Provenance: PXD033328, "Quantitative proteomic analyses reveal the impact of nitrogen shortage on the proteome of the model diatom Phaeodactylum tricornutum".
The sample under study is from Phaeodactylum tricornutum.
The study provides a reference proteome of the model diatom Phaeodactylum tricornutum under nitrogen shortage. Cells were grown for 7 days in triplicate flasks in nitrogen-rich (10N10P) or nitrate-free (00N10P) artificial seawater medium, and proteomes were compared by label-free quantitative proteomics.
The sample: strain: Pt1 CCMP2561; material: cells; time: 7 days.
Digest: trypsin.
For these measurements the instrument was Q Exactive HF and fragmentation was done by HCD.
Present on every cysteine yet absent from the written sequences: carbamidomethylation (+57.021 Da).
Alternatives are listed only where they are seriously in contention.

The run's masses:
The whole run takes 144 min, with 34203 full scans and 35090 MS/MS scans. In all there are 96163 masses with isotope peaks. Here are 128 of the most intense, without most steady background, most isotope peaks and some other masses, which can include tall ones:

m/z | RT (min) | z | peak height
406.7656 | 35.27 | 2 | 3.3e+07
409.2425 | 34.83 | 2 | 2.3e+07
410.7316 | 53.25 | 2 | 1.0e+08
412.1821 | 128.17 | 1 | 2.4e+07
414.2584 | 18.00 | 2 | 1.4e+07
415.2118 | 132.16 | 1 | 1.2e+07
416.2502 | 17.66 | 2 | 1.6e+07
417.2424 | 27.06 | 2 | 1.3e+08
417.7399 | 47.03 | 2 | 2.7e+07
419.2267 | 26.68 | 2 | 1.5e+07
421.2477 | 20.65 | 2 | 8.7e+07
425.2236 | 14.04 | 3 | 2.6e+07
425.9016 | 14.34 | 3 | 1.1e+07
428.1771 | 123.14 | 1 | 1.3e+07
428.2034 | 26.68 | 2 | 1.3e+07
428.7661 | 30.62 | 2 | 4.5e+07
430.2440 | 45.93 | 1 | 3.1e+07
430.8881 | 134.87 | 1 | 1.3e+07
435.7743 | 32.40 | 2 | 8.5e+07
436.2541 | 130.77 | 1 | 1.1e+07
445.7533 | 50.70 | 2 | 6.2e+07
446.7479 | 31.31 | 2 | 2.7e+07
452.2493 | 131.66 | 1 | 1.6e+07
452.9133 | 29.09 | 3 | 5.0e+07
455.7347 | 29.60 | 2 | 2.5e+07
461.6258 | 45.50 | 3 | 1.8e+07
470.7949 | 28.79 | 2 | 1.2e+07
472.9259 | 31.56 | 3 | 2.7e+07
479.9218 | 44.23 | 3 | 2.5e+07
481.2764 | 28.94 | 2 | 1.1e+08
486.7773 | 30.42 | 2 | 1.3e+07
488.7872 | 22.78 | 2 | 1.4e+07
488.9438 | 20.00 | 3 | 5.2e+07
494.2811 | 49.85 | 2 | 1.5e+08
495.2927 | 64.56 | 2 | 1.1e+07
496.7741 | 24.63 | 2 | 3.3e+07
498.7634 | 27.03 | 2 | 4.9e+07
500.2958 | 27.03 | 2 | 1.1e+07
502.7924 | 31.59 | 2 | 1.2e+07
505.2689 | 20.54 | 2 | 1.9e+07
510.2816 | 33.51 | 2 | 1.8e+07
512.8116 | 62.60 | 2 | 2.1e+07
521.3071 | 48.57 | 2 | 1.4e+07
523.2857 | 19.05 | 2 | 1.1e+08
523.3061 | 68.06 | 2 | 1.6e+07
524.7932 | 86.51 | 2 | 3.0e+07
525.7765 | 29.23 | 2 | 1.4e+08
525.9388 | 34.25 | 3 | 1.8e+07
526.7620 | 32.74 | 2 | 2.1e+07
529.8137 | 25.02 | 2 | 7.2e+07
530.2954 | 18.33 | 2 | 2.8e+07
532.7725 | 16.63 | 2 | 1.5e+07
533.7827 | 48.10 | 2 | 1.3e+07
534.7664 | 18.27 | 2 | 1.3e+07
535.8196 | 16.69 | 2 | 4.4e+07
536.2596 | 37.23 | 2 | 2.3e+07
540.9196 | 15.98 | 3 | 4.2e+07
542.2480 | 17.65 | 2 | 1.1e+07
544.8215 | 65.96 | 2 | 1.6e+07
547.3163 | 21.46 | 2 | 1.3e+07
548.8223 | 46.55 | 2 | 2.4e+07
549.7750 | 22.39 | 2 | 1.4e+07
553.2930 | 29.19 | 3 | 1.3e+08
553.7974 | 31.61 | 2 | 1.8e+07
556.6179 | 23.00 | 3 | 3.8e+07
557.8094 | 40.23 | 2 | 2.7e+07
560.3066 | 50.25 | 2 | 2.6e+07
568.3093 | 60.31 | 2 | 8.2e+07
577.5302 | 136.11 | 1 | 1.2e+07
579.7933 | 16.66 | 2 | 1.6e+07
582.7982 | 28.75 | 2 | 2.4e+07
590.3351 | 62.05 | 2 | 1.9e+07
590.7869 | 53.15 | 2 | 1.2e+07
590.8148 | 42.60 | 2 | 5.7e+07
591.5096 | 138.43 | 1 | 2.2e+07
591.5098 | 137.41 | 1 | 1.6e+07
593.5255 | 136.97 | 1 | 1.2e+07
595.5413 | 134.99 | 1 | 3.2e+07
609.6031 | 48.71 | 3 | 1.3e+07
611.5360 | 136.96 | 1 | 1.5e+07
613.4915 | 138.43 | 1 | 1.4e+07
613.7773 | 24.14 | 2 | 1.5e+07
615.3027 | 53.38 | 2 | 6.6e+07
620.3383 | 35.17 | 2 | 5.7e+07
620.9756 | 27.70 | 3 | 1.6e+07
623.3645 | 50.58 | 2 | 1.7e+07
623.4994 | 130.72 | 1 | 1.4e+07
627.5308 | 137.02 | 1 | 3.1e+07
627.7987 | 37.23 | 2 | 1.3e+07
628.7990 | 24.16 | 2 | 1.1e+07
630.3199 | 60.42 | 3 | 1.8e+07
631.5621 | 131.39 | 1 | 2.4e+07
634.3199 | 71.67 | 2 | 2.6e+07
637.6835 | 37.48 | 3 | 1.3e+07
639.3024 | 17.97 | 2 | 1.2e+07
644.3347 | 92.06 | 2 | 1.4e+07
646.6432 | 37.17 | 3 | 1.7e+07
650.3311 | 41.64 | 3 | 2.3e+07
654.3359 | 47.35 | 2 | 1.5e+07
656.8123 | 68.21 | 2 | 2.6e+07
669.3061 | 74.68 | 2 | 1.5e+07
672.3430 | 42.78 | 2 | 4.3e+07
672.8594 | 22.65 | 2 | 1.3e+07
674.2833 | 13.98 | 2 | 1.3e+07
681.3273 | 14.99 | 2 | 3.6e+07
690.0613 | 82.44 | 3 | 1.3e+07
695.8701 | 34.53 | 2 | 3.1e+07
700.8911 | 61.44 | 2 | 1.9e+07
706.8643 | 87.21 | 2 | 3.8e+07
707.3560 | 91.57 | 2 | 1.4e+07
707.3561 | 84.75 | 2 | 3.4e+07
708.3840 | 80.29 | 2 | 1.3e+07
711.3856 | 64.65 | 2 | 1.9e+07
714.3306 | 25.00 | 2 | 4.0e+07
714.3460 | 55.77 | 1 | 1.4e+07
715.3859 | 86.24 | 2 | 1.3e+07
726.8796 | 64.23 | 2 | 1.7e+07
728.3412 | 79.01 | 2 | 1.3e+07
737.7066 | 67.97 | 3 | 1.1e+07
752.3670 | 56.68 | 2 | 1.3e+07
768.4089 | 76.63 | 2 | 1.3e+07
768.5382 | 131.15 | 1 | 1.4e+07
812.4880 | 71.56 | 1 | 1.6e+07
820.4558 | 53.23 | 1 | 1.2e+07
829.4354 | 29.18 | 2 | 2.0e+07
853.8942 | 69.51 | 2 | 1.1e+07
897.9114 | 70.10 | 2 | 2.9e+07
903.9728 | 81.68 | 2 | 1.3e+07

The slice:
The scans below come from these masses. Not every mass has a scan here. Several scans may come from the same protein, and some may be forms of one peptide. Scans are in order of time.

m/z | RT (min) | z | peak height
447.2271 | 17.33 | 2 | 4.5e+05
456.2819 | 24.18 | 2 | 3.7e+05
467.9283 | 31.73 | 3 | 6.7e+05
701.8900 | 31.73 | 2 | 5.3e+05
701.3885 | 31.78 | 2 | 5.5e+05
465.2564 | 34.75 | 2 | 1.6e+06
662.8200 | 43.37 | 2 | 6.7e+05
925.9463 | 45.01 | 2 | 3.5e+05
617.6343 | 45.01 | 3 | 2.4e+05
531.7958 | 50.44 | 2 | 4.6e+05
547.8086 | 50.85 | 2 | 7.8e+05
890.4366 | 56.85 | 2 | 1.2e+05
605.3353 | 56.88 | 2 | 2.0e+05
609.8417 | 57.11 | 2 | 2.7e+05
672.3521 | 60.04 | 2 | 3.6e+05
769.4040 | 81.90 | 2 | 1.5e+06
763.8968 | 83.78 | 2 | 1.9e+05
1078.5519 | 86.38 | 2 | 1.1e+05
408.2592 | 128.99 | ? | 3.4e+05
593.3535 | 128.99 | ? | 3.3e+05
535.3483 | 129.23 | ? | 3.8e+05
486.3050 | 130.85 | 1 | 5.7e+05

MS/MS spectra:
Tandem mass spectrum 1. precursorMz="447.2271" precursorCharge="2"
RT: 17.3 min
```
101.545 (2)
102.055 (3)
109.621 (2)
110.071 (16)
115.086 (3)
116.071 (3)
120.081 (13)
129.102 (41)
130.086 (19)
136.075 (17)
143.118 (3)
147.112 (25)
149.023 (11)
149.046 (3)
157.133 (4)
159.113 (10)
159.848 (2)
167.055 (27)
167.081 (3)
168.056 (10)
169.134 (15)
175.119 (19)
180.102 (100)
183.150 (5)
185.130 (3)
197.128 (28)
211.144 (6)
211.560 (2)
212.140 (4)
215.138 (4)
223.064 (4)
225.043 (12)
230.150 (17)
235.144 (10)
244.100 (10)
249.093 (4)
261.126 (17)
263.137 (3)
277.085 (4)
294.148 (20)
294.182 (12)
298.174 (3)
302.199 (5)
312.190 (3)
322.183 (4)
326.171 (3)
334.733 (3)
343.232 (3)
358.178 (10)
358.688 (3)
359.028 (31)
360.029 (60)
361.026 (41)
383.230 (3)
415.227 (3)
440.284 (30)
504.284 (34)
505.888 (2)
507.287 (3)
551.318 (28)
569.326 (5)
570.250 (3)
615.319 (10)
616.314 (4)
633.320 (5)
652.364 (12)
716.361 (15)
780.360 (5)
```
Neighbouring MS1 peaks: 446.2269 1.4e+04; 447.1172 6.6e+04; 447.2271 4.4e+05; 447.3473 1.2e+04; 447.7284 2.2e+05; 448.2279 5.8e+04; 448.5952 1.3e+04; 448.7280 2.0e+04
Ranked matches:
* LM[+15.9949]EPLM[+15.9949]K (0.99)
Ions assigned:
ion	m/z
y1 +K	147.112
y2 +M[+15.9949]	294.148
y4 +PL	504.284
y6 +M[+15.9949]E	780.360
b2 +LM[+15.9949]	261.126
y1-H2O	129.102
y1-NH3	130.086
y2-CH4SO	230.150
y3-CH4SO	343.232
y4-CH4SO	440.284
y5-CH4SO	569.326
y5-H2O	615.319
y6-CH4SO	716.361
b2-CH4SO	197.128
b3-CH4SO	326.171
parent-CH4SO++	415.227
immonium E	102.055

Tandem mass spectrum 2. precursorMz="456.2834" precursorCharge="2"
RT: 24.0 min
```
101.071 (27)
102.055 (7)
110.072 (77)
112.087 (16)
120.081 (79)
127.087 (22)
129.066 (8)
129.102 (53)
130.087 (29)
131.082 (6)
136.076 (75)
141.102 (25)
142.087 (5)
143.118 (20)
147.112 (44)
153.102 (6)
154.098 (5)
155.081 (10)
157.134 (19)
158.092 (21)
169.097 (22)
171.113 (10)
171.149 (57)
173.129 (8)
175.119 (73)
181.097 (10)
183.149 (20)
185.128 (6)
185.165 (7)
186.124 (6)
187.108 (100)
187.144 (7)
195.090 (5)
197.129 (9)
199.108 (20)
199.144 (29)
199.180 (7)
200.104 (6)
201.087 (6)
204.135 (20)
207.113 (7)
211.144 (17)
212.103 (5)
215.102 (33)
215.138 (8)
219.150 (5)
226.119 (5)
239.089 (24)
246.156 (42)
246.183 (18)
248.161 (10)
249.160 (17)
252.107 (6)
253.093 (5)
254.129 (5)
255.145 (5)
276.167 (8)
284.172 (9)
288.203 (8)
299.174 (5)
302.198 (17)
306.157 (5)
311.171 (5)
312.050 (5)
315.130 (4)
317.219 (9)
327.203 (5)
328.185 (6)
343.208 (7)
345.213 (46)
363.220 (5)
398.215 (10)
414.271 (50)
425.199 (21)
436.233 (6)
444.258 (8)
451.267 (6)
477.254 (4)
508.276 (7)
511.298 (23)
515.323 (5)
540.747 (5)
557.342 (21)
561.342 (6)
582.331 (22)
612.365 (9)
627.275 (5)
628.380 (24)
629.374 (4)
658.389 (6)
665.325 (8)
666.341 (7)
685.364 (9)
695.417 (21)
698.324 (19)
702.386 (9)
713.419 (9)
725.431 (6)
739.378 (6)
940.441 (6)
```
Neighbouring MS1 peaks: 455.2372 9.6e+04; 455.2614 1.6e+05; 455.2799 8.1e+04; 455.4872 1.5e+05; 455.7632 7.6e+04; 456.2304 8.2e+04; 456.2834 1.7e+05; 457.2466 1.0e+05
Ranked matches:
* VVTPTPLGK (0.99)
Ions assigned:
ion	m/z
y1 +K	147.112
y2 +G	204.135
y3 +L	317.219
y4 +P	414.271
y5 +T	515.323
y6 +P	612.365
y7 +T	713.419
b2 +VV	199.144
y1-H2O	129.102
y1-NH3	130.087
y2-H2O	186.124
y2-NH3	187.108
y5-H2O++	249.160
y7-H2O	695.417
a2	171.149
Probably mixed in: DVLALGGHK/2 at m/z 455.26, with b2 215.102, y2 284.172, b3 328.185, y4 398.215, y5 511.298, y6 582.331

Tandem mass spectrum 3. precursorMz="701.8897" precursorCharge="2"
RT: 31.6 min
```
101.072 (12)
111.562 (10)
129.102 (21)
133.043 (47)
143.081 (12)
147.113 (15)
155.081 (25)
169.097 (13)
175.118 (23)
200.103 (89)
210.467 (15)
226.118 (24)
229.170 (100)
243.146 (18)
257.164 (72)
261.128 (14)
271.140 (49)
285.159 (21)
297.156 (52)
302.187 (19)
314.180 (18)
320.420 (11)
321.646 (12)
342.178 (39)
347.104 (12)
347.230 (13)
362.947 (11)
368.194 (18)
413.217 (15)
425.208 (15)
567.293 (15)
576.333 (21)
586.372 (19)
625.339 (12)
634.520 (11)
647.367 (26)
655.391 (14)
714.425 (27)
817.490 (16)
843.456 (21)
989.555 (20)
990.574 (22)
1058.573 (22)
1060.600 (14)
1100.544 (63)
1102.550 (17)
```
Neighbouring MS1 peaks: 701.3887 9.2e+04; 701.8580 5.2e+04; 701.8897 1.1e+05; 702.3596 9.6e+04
Ranked matches:
* GAAAAATAAVAGTATVK isolated at M+1 (0.99)
Ions assigned:
ion	m/z
y1 +K	147.113
y3 +TV	347.230
y6 +GTA	576.333
y7 +A	647.367
y9 +AV	817.490
y11 +TA	989.555
y12 +A	1060.600
b3 +GAA	200.103
b4 +A	271.140
b5 +A	342.178
b6 +A	413.217
y1-H2O	129.102
b8-H2O	567.293
a2	101.072
a4	243.146
a5	314.180

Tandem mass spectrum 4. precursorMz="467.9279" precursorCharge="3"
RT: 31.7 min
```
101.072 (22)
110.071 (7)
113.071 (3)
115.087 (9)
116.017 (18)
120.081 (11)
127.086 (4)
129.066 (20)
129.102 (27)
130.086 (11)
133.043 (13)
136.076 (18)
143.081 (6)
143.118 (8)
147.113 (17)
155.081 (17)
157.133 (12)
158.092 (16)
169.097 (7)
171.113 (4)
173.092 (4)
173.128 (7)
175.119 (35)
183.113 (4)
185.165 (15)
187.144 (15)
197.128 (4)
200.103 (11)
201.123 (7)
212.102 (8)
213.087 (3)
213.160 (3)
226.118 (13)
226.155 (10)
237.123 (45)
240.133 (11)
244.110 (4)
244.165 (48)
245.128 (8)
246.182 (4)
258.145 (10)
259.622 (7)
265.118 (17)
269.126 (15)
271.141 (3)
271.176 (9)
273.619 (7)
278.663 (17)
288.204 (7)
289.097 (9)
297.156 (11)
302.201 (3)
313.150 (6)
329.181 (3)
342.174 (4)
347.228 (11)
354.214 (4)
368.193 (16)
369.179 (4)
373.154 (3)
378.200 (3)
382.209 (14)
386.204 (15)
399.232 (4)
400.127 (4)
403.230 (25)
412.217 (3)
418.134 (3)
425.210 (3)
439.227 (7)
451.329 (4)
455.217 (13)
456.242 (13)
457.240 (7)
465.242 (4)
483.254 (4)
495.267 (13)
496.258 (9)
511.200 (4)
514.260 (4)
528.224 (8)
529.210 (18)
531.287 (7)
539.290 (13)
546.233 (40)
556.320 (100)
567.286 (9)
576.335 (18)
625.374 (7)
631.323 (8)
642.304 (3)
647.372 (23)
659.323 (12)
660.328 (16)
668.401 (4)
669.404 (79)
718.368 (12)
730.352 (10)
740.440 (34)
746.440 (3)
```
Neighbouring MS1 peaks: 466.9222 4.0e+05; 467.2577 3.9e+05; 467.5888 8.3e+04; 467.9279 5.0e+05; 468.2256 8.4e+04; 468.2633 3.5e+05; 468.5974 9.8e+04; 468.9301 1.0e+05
Ranked matches:
* GAAAAATAAVAGTATVK (0.90)
Ions assigned:
ion	m/z
y1 +K	147.113
y2 +V	246.182
y3 +T	347.228
y6 +GTA	576.335
y7 +A	647.372
y8 +V	746.440
b2 +GA	129.066
b3 +A	200.103
b4 +A	271.141
b5 +A	342.174
b7 +AT	514.260
y1-H2O	129.102
y1-NH3	130.086
y4-NH3++	201.123
b8-H2O	567.286
a2	101.072

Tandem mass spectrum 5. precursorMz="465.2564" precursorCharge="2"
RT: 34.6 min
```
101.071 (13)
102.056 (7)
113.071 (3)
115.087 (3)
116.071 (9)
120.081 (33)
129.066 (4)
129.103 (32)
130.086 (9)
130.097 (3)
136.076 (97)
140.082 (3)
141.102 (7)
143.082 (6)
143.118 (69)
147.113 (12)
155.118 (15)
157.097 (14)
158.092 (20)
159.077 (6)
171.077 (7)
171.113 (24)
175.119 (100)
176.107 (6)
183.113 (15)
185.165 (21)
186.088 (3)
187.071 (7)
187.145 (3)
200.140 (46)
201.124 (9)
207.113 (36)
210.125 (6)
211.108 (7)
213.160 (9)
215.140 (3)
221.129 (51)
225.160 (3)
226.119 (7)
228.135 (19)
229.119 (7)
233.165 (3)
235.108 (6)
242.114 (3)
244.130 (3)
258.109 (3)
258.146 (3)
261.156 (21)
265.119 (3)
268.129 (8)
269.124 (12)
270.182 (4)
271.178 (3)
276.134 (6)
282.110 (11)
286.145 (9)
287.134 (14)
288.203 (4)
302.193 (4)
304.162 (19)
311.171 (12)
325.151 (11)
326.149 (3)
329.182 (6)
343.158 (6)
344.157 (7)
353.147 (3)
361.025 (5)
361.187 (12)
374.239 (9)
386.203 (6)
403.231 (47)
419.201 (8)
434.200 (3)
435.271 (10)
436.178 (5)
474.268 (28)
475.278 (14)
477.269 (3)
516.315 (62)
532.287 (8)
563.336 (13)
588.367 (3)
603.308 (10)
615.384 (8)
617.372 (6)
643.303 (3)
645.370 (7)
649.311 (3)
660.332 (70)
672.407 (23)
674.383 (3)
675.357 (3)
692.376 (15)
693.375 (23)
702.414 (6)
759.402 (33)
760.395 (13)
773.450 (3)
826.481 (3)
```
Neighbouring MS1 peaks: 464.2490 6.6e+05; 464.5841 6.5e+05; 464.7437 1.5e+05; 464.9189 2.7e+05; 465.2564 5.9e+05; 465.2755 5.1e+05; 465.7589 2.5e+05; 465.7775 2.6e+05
Ranked matches:
* GLVGELGER (0.99)
Ions assigned:
ion	m/z
y1 +R	175.119
y2 +E	304.162
y3 +G	361.187
y4 +L	474.268
y5 +E	603.308
y6 +G	660.332
y7 +V	759.402
b2 +GL	171.113
b3 +V	270.182
y1-NH3	158.092
y2-NH3	287.134
y3-NH3	344.157
y6-NH3	643.303
a2	143.118
immonium E	102.056

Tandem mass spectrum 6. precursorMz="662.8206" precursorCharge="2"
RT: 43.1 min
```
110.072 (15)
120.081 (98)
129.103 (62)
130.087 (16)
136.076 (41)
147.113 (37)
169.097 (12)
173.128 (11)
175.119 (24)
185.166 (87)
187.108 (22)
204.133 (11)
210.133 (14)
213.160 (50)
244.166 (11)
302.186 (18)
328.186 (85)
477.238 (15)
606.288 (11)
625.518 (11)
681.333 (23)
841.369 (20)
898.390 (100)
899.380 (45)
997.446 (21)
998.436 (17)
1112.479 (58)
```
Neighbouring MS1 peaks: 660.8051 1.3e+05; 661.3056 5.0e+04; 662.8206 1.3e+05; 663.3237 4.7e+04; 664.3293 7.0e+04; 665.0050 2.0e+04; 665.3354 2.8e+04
Ranked matches:
* VLDVGCGFGGTSR (0.99)
Ions assigned:
ion	m/z
y1 +R	175.119
y5	477.238
y7 +GF	681.333
y8 +C	841.369
y9 +G	898.390
y10 +V	997.446
y11 +D	1112.479
b2 +VL	213.160
b3 +D	328.186
a2	185.166
immonium F	120.081

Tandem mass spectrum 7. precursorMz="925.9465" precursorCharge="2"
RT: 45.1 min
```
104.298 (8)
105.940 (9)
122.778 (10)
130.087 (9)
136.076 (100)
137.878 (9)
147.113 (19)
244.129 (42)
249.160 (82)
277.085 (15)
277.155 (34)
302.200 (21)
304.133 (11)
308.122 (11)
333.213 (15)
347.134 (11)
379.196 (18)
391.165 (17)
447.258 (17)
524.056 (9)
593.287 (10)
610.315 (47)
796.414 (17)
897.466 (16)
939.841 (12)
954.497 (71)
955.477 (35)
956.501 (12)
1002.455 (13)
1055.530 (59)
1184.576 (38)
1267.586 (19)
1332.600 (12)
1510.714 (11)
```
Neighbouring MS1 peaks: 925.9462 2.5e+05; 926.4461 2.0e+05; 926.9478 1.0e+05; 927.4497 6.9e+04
Ranked matches:
* IYSGVM[+15.9949]ETGTSVYNSVK (0.99)
Ions assigned:
ion	m/z
y1 +K	147.113
y3 +SV	333.213
y4 +N	447.258
y5 +Y	610.315
y7 +SV	796.414
y8 +T	897.466
y9 +G	954.497
y10 +T	1055.530
y11 +E	1184.576
b2 +IY	277.155
y1-NH3	130.087
y5-NH3	593.287
a2	249.160
internal SGV	244.129
internal M[+15.9949]E	277.085
internal GVM[+15.9949]	304.133
internal YSG	308.122
internal SGVM[+15.9949]	391.165
immonium Y	136.076

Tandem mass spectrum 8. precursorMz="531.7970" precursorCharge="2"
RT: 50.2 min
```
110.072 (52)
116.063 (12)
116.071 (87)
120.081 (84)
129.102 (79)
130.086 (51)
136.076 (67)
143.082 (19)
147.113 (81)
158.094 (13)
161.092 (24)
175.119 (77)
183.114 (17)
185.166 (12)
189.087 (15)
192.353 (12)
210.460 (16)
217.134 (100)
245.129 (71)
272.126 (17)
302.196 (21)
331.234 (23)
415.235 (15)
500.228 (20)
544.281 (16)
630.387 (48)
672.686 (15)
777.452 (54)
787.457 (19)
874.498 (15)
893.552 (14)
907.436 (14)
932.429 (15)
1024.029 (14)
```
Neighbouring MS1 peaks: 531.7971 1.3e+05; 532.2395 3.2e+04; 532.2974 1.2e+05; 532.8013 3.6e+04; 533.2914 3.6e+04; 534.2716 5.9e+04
Ranked matches:
* STPFVAEALK (0.99)
Ions assigned:
ion	m/z
y1 +K	147.113
y3 +AL	331.234
y6 +VAE	630.387
y7 +F	777.452
y8 +P	874.498
b2 +ST	189.087
y1-H2O	129.102
y1-NH3	130.086
a2	161.092
internal AEA	272.126
internal PFVA	415.235
internal PFVAE	544.281
immonium F	120.081

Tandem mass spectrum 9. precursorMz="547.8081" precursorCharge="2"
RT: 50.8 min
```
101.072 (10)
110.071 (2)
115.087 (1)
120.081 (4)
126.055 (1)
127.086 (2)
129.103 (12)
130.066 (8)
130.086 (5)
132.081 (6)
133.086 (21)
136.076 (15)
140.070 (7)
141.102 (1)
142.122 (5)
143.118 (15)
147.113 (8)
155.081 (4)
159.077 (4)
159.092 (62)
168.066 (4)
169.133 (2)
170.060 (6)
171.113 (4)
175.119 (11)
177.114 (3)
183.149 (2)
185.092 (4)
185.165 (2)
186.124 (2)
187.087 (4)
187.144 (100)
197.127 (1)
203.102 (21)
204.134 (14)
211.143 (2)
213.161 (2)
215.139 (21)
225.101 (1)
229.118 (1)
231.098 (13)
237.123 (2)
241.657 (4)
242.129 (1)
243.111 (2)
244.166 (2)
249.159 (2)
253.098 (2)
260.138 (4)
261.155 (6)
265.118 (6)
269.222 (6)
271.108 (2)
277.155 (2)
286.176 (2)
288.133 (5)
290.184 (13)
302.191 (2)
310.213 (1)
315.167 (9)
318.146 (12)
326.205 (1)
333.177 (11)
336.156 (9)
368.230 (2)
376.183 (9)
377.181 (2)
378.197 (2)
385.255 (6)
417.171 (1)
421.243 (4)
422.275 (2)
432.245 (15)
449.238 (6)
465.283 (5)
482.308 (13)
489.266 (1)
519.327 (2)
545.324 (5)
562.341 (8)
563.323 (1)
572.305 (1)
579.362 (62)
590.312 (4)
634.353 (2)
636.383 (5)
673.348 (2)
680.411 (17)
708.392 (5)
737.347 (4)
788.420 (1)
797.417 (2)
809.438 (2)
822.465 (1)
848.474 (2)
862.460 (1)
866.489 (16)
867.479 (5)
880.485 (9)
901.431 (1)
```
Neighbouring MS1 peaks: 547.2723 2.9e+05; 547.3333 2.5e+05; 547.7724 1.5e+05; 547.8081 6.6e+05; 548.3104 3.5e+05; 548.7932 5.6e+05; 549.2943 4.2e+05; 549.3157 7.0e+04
Ranked matches:
* TLATYIVEGK (0.99)
Ions assigned:
ion	m/z
y1 +K	147.113
y2 +G	204.134
y3 +E	333.177
y4 +V	432.245
y5 +I	545.324
y6 +Y	708.392
y7 +T	809.438
y8 +A	880.485
b2 +TL	215.139
b3 +A	286.176
y1-H2O	129.103
y1-NH3	130.086
y2-H2O	186.124
y3-H2O	315.167
y8-H2O	862.460
b2-H2O	197.127
a2	187.144
internal ATY-H2O	318.146
internal ATY	336.156
internal LATY	449.238
immonium Y	136.076

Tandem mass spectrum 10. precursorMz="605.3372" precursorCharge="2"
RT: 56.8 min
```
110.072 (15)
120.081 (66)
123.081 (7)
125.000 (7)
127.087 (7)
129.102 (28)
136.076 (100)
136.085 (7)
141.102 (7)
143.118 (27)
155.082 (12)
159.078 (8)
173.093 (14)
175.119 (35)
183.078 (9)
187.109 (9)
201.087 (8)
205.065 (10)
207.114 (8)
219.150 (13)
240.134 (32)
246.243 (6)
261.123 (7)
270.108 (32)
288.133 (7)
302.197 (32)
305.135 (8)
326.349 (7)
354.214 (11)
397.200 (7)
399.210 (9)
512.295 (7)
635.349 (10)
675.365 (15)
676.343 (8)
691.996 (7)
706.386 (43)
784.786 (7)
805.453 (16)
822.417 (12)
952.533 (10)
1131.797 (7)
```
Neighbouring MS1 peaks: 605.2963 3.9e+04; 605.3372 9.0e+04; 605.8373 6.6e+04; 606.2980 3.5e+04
Ranked matches:
* ASVFVAYTPVR (0.99)
Ions assigned:
ion	m/z
y1 +R	175.119
y5	635.349
y6 +A	706.386
y7 +V	805.453
y8 +F	952.533
b2 +AS	159.078
y3-NH3	354.214
b3-H2O	240.134
internal SV	187.109
immonium F	120.081
immonium Y	136.076

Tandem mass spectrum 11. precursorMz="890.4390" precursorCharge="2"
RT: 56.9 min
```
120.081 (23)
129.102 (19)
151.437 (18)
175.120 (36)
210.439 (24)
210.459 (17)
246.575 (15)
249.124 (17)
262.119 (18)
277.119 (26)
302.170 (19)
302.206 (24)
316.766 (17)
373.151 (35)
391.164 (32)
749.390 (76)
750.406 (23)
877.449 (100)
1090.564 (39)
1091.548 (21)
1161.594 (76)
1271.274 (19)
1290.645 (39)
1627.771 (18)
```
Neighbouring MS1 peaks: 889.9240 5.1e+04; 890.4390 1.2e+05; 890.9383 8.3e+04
Ranked matches:
* EFNVEANVGAPQVSYR (0.99)
Ions assigned:
ion	m/z
y1 +R	175.120
y6	749.390
y8 +GA	877.449
y10 +NV	1090.564
y11 +A	1161.594
y12 +E	1290.645
b2 +EF	277.119
b3 +N	391.164
b3-H2O	373.151
a2	249.124
internal FN	262.119
immonium F	120.081

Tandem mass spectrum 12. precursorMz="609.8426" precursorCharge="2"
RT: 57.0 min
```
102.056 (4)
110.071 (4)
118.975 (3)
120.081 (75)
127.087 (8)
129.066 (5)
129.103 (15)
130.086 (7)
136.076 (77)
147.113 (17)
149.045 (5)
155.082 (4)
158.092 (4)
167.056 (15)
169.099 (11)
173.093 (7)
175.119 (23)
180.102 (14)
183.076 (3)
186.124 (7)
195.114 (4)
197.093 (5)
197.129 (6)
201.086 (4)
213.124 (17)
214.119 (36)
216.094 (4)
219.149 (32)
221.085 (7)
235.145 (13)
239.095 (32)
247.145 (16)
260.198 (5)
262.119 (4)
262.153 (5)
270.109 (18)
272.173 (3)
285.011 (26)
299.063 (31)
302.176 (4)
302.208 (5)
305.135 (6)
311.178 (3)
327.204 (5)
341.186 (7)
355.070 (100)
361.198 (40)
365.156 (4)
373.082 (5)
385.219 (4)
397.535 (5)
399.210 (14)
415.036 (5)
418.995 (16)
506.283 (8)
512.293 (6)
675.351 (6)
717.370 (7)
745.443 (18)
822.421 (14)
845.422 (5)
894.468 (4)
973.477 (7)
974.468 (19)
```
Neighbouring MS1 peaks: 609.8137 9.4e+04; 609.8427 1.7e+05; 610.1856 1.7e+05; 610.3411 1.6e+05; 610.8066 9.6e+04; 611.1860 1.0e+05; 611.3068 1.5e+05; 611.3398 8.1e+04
Ranked matches:
* VNLM[+15.9949]GSVELIK (0.90)
Ions assigned:
ion	m/z
y1 +K	147.113
y2 +I	260.198
y7	745.443
b2 +VN	214.119
b3 +L	327.204
b7	717.370
y1-H2O	129.103
y1-NH3	130.086
b2-NH3	197.093
a2	186.124
immonium E	102.056

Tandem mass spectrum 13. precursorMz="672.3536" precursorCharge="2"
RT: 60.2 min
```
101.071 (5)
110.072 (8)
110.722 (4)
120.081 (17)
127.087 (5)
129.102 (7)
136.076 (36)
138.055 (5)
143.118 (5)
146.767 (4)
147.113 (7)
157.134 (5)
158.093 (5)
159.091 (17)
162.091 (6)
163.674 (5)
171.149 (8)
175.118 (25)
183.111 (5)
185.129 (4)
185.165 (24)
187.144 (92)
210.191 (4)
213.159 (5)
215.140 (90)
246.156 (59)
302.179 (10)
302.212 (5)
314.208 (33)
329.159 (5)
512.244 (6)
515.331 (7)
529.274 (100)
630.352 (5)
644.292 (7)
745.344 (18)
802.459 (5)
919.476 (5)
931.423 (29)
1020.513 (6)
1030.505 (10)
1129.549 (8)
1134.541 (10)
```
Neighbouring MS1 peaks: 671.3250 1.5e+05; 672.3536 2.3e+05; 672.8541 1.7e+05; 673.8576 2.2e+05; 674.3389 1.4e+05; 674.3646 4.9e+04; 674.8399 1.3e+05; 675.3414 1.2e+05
Ranked matches:
* TIVVWTDPADAR (0.99)
Ions assigned:
ion	m/z
y1 +R	175.118
y2 +A	246.156
y5 +PAD	529.274
y6 +D	644.292
y7 +T	745.344
y8 +W	931.423
y9 +V	1030.505
y10 +V	1129.549
b2 +TI	215.140
b3 +V	314.208
y1-NH3	158.093
y5-NH3	512.244
a2	187.144
internal IV-CO	185.165
internal IV	213.159
immonium W	159.091

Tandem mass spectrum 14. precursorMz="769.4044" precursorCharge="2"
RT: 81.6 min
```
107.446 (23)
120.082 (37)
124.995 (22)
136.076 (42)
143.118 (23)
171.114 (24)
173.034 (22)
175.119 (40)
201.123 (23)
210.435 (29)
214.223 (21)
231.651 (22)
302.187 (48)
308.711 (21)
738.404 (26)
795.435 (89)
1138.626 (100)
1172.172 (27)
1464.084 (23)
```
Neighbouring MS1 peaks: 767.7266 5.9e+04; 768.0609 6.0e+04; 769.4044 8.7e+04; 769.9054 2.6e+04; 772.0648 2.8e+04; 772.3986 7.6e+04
Ranked matches:
* VANDPFVGTLTFTR (0.90)
Ions assigned:
ion	m/z
y1 +R	175.119
y7	795.435
y10 +PFV	1138.626
b2 +VA	171.114
a2	143.118
immonium F	120.082

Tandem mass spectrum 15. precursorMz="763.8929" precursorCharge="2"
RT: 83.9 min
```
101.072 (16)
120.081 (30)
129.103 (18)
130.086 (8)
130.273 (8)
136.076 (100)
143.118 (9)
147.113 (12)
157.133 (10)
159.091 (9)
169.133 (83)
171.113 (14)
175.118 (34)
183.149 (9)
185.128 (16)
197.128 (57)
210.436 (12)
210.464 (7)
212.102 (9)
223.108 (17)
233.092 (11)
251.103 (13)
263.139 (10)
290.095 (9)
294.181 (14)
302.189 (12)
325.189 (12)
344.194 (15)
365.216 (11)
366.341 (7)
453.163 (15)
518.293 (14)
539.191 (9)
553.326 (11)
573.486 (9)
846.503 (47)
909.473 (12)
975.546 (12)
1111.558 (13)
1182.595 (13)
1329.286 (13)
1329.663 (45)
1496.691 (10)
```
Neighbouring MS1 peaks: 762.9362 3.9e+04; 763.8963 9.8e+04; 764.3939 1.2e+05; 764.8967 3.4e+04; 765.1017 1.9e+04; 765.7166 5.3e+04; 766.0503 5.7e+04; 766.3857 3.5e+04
Ranked matches:
* YSSDVEPLSALAFK (0.99)
Ions assigned:
ion	m/z
y1 +K	147.113
y2 +F	294.181
y3 +A	365.216
y8	846.503
y9 +E	975.546
b2 +YS	251.103
b4 +SD	453.163
y1-H2O	129.103
y1-NH3	130.086
b2-H2O	233.092
a2	223.108
immonium F	120.081
immonium Y	136.076

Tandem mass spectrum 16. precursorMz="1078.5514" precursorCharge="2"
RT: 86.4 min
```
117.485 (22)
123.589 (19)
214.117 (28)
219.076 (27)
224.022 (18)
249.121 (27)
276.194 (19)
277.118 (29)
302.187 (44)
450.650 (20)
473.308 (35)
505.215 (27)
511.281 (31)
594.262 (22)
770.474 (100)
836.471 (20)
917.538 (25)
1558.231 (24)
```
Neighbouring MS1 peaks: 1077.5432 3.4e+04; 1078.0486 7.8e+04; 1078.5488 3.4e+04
Ranked matches:
* EFVM[+15.9949]ANLNTNSFPTVNVIK isolated at M+2 (0.90)
Ions assigned:
ion	m/z
y4	473.308
y7 +PTV	770.474
y8 +F	917.538
b2 +EF	277.118
b5 +VM[+15.9949]A	594.262
b4-H2O	505.215
a2	249.121
internal VN	214.117

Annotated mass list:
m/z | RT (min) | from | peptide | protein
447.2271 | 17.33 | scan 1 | LM[+15.9949]EPLM[+15.9949]K | Elongation factor G, mitochondrial (B7FVU7)
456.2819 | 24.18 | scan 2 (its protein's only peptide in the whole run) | VVTPTPLGK | Translation initiation factor IF-3 (A0A8J9X9N0) (rests on one peptide)
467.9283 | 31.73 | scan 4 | GAAAAATAAVAGTATVK | Methyltransferase type 11 domain-containing protein (A0A8J9TKD3)
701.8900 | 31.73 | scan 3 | GAAAAATAAVAGTATVK isolated at M+1 | Methyltransferase type 11 domain-containing protein (A0A8J9TKD3)
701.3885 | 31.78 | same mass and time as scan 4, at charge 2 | GAAAAATAAVAGTATVK | Methyltransferase type 11 domain-containing protein (A0A8J9TKD3)
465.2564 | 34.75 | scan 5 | GLVGELGER | Elongation factor G, mitochondrial (B7FVU7)
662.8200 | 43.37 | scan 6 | VLDVGCGFGGTSR | Methyltransferase type 11 domain-containing protein (A0A8J9TKD3)
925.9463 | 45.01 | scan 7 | IYSGVM[+15.9949]ETGTSVYNSVK | Elongation factor G, mitochondrial (B7FVU7)
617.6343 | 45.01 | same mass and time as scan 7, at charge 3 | IYSGVM[+15.9949]ETGTSVYNSVK | Elongation factor G, mitochondrial (B7FVU7)
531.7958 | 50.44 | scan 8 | STPFVAEALK | Uroporphyrinogen decarboxylase (B7FUT6)
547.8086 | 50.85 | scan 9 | TLATYIVEGK | Uroporphyrinogen decarboxylase (B7FUT6)
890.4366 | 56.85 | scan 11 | EFNVEANVGAPQVSYR | Elongation factor G, mitochondrial (B7FVU7)
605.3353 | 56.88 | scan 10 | ASVFVAYTPVR | PsbP C-terminal domain-containing protein (A0A8J9X9D9)
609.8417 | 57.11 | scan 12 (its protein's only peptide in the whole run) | VNLM[+15.9949]GSVELIK | DUF2470 domain-containing protein (A0A8J9X1S9) (rests on one peptide)
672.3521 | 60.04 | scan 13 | TIVVWTDPADAR | PsbP C-terminal domain-containing protein (A0A8J9X9D9)
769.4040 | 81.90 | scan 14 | VANDPFVGTLTFTR | Elongation factor G, mitochondrial (B7FVU7)
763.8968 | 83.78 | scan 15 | YSSDVEPLSALAFK | Elongation factor G, mitochondrial (B7FVU7)
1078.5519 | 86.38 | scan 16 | EFVM[+15.9949]ANLNTNSFPTVNVIK isolated at M+2 | Thioredoxin domain-containing protein (B5Y5U2)
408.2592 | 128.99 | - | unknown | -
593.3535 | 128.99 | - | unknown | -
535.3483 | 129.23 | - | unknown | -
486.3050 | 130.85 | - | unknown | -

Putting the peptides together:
- Scans 1, 5, 7, 11, 14 and 15: 6 peptides of Elongation factor G, mitochondrial (PHATRDRAFT_11189, B7FVU7). These scans cover residues 330-374, 496-511, 633-639 and 661-669 of its 729 residues.
- Scans 3, 4 and 6: 2 peptides of Methyltransferase type 11 domain-containing protein (PTTT1_LOCUS43532, A0A8J9TKD3). These scans cover residues 72-88 and 170-182 of its 392 residues.
- Scans 8 and 9: 2 peptides of Uroporphyrinogen decarboxylase (HemE_2, B7FUT6). These scans cover residues 171-180 and 201-210 of its 409 residues.
- Scans 10 and 13: 2 peptides of PsbP C-terminal domain-containing protein (PTTT1_LOCUS47883, A0A8J9X9D9). These scans cover residues 90-112 of its 223 residues.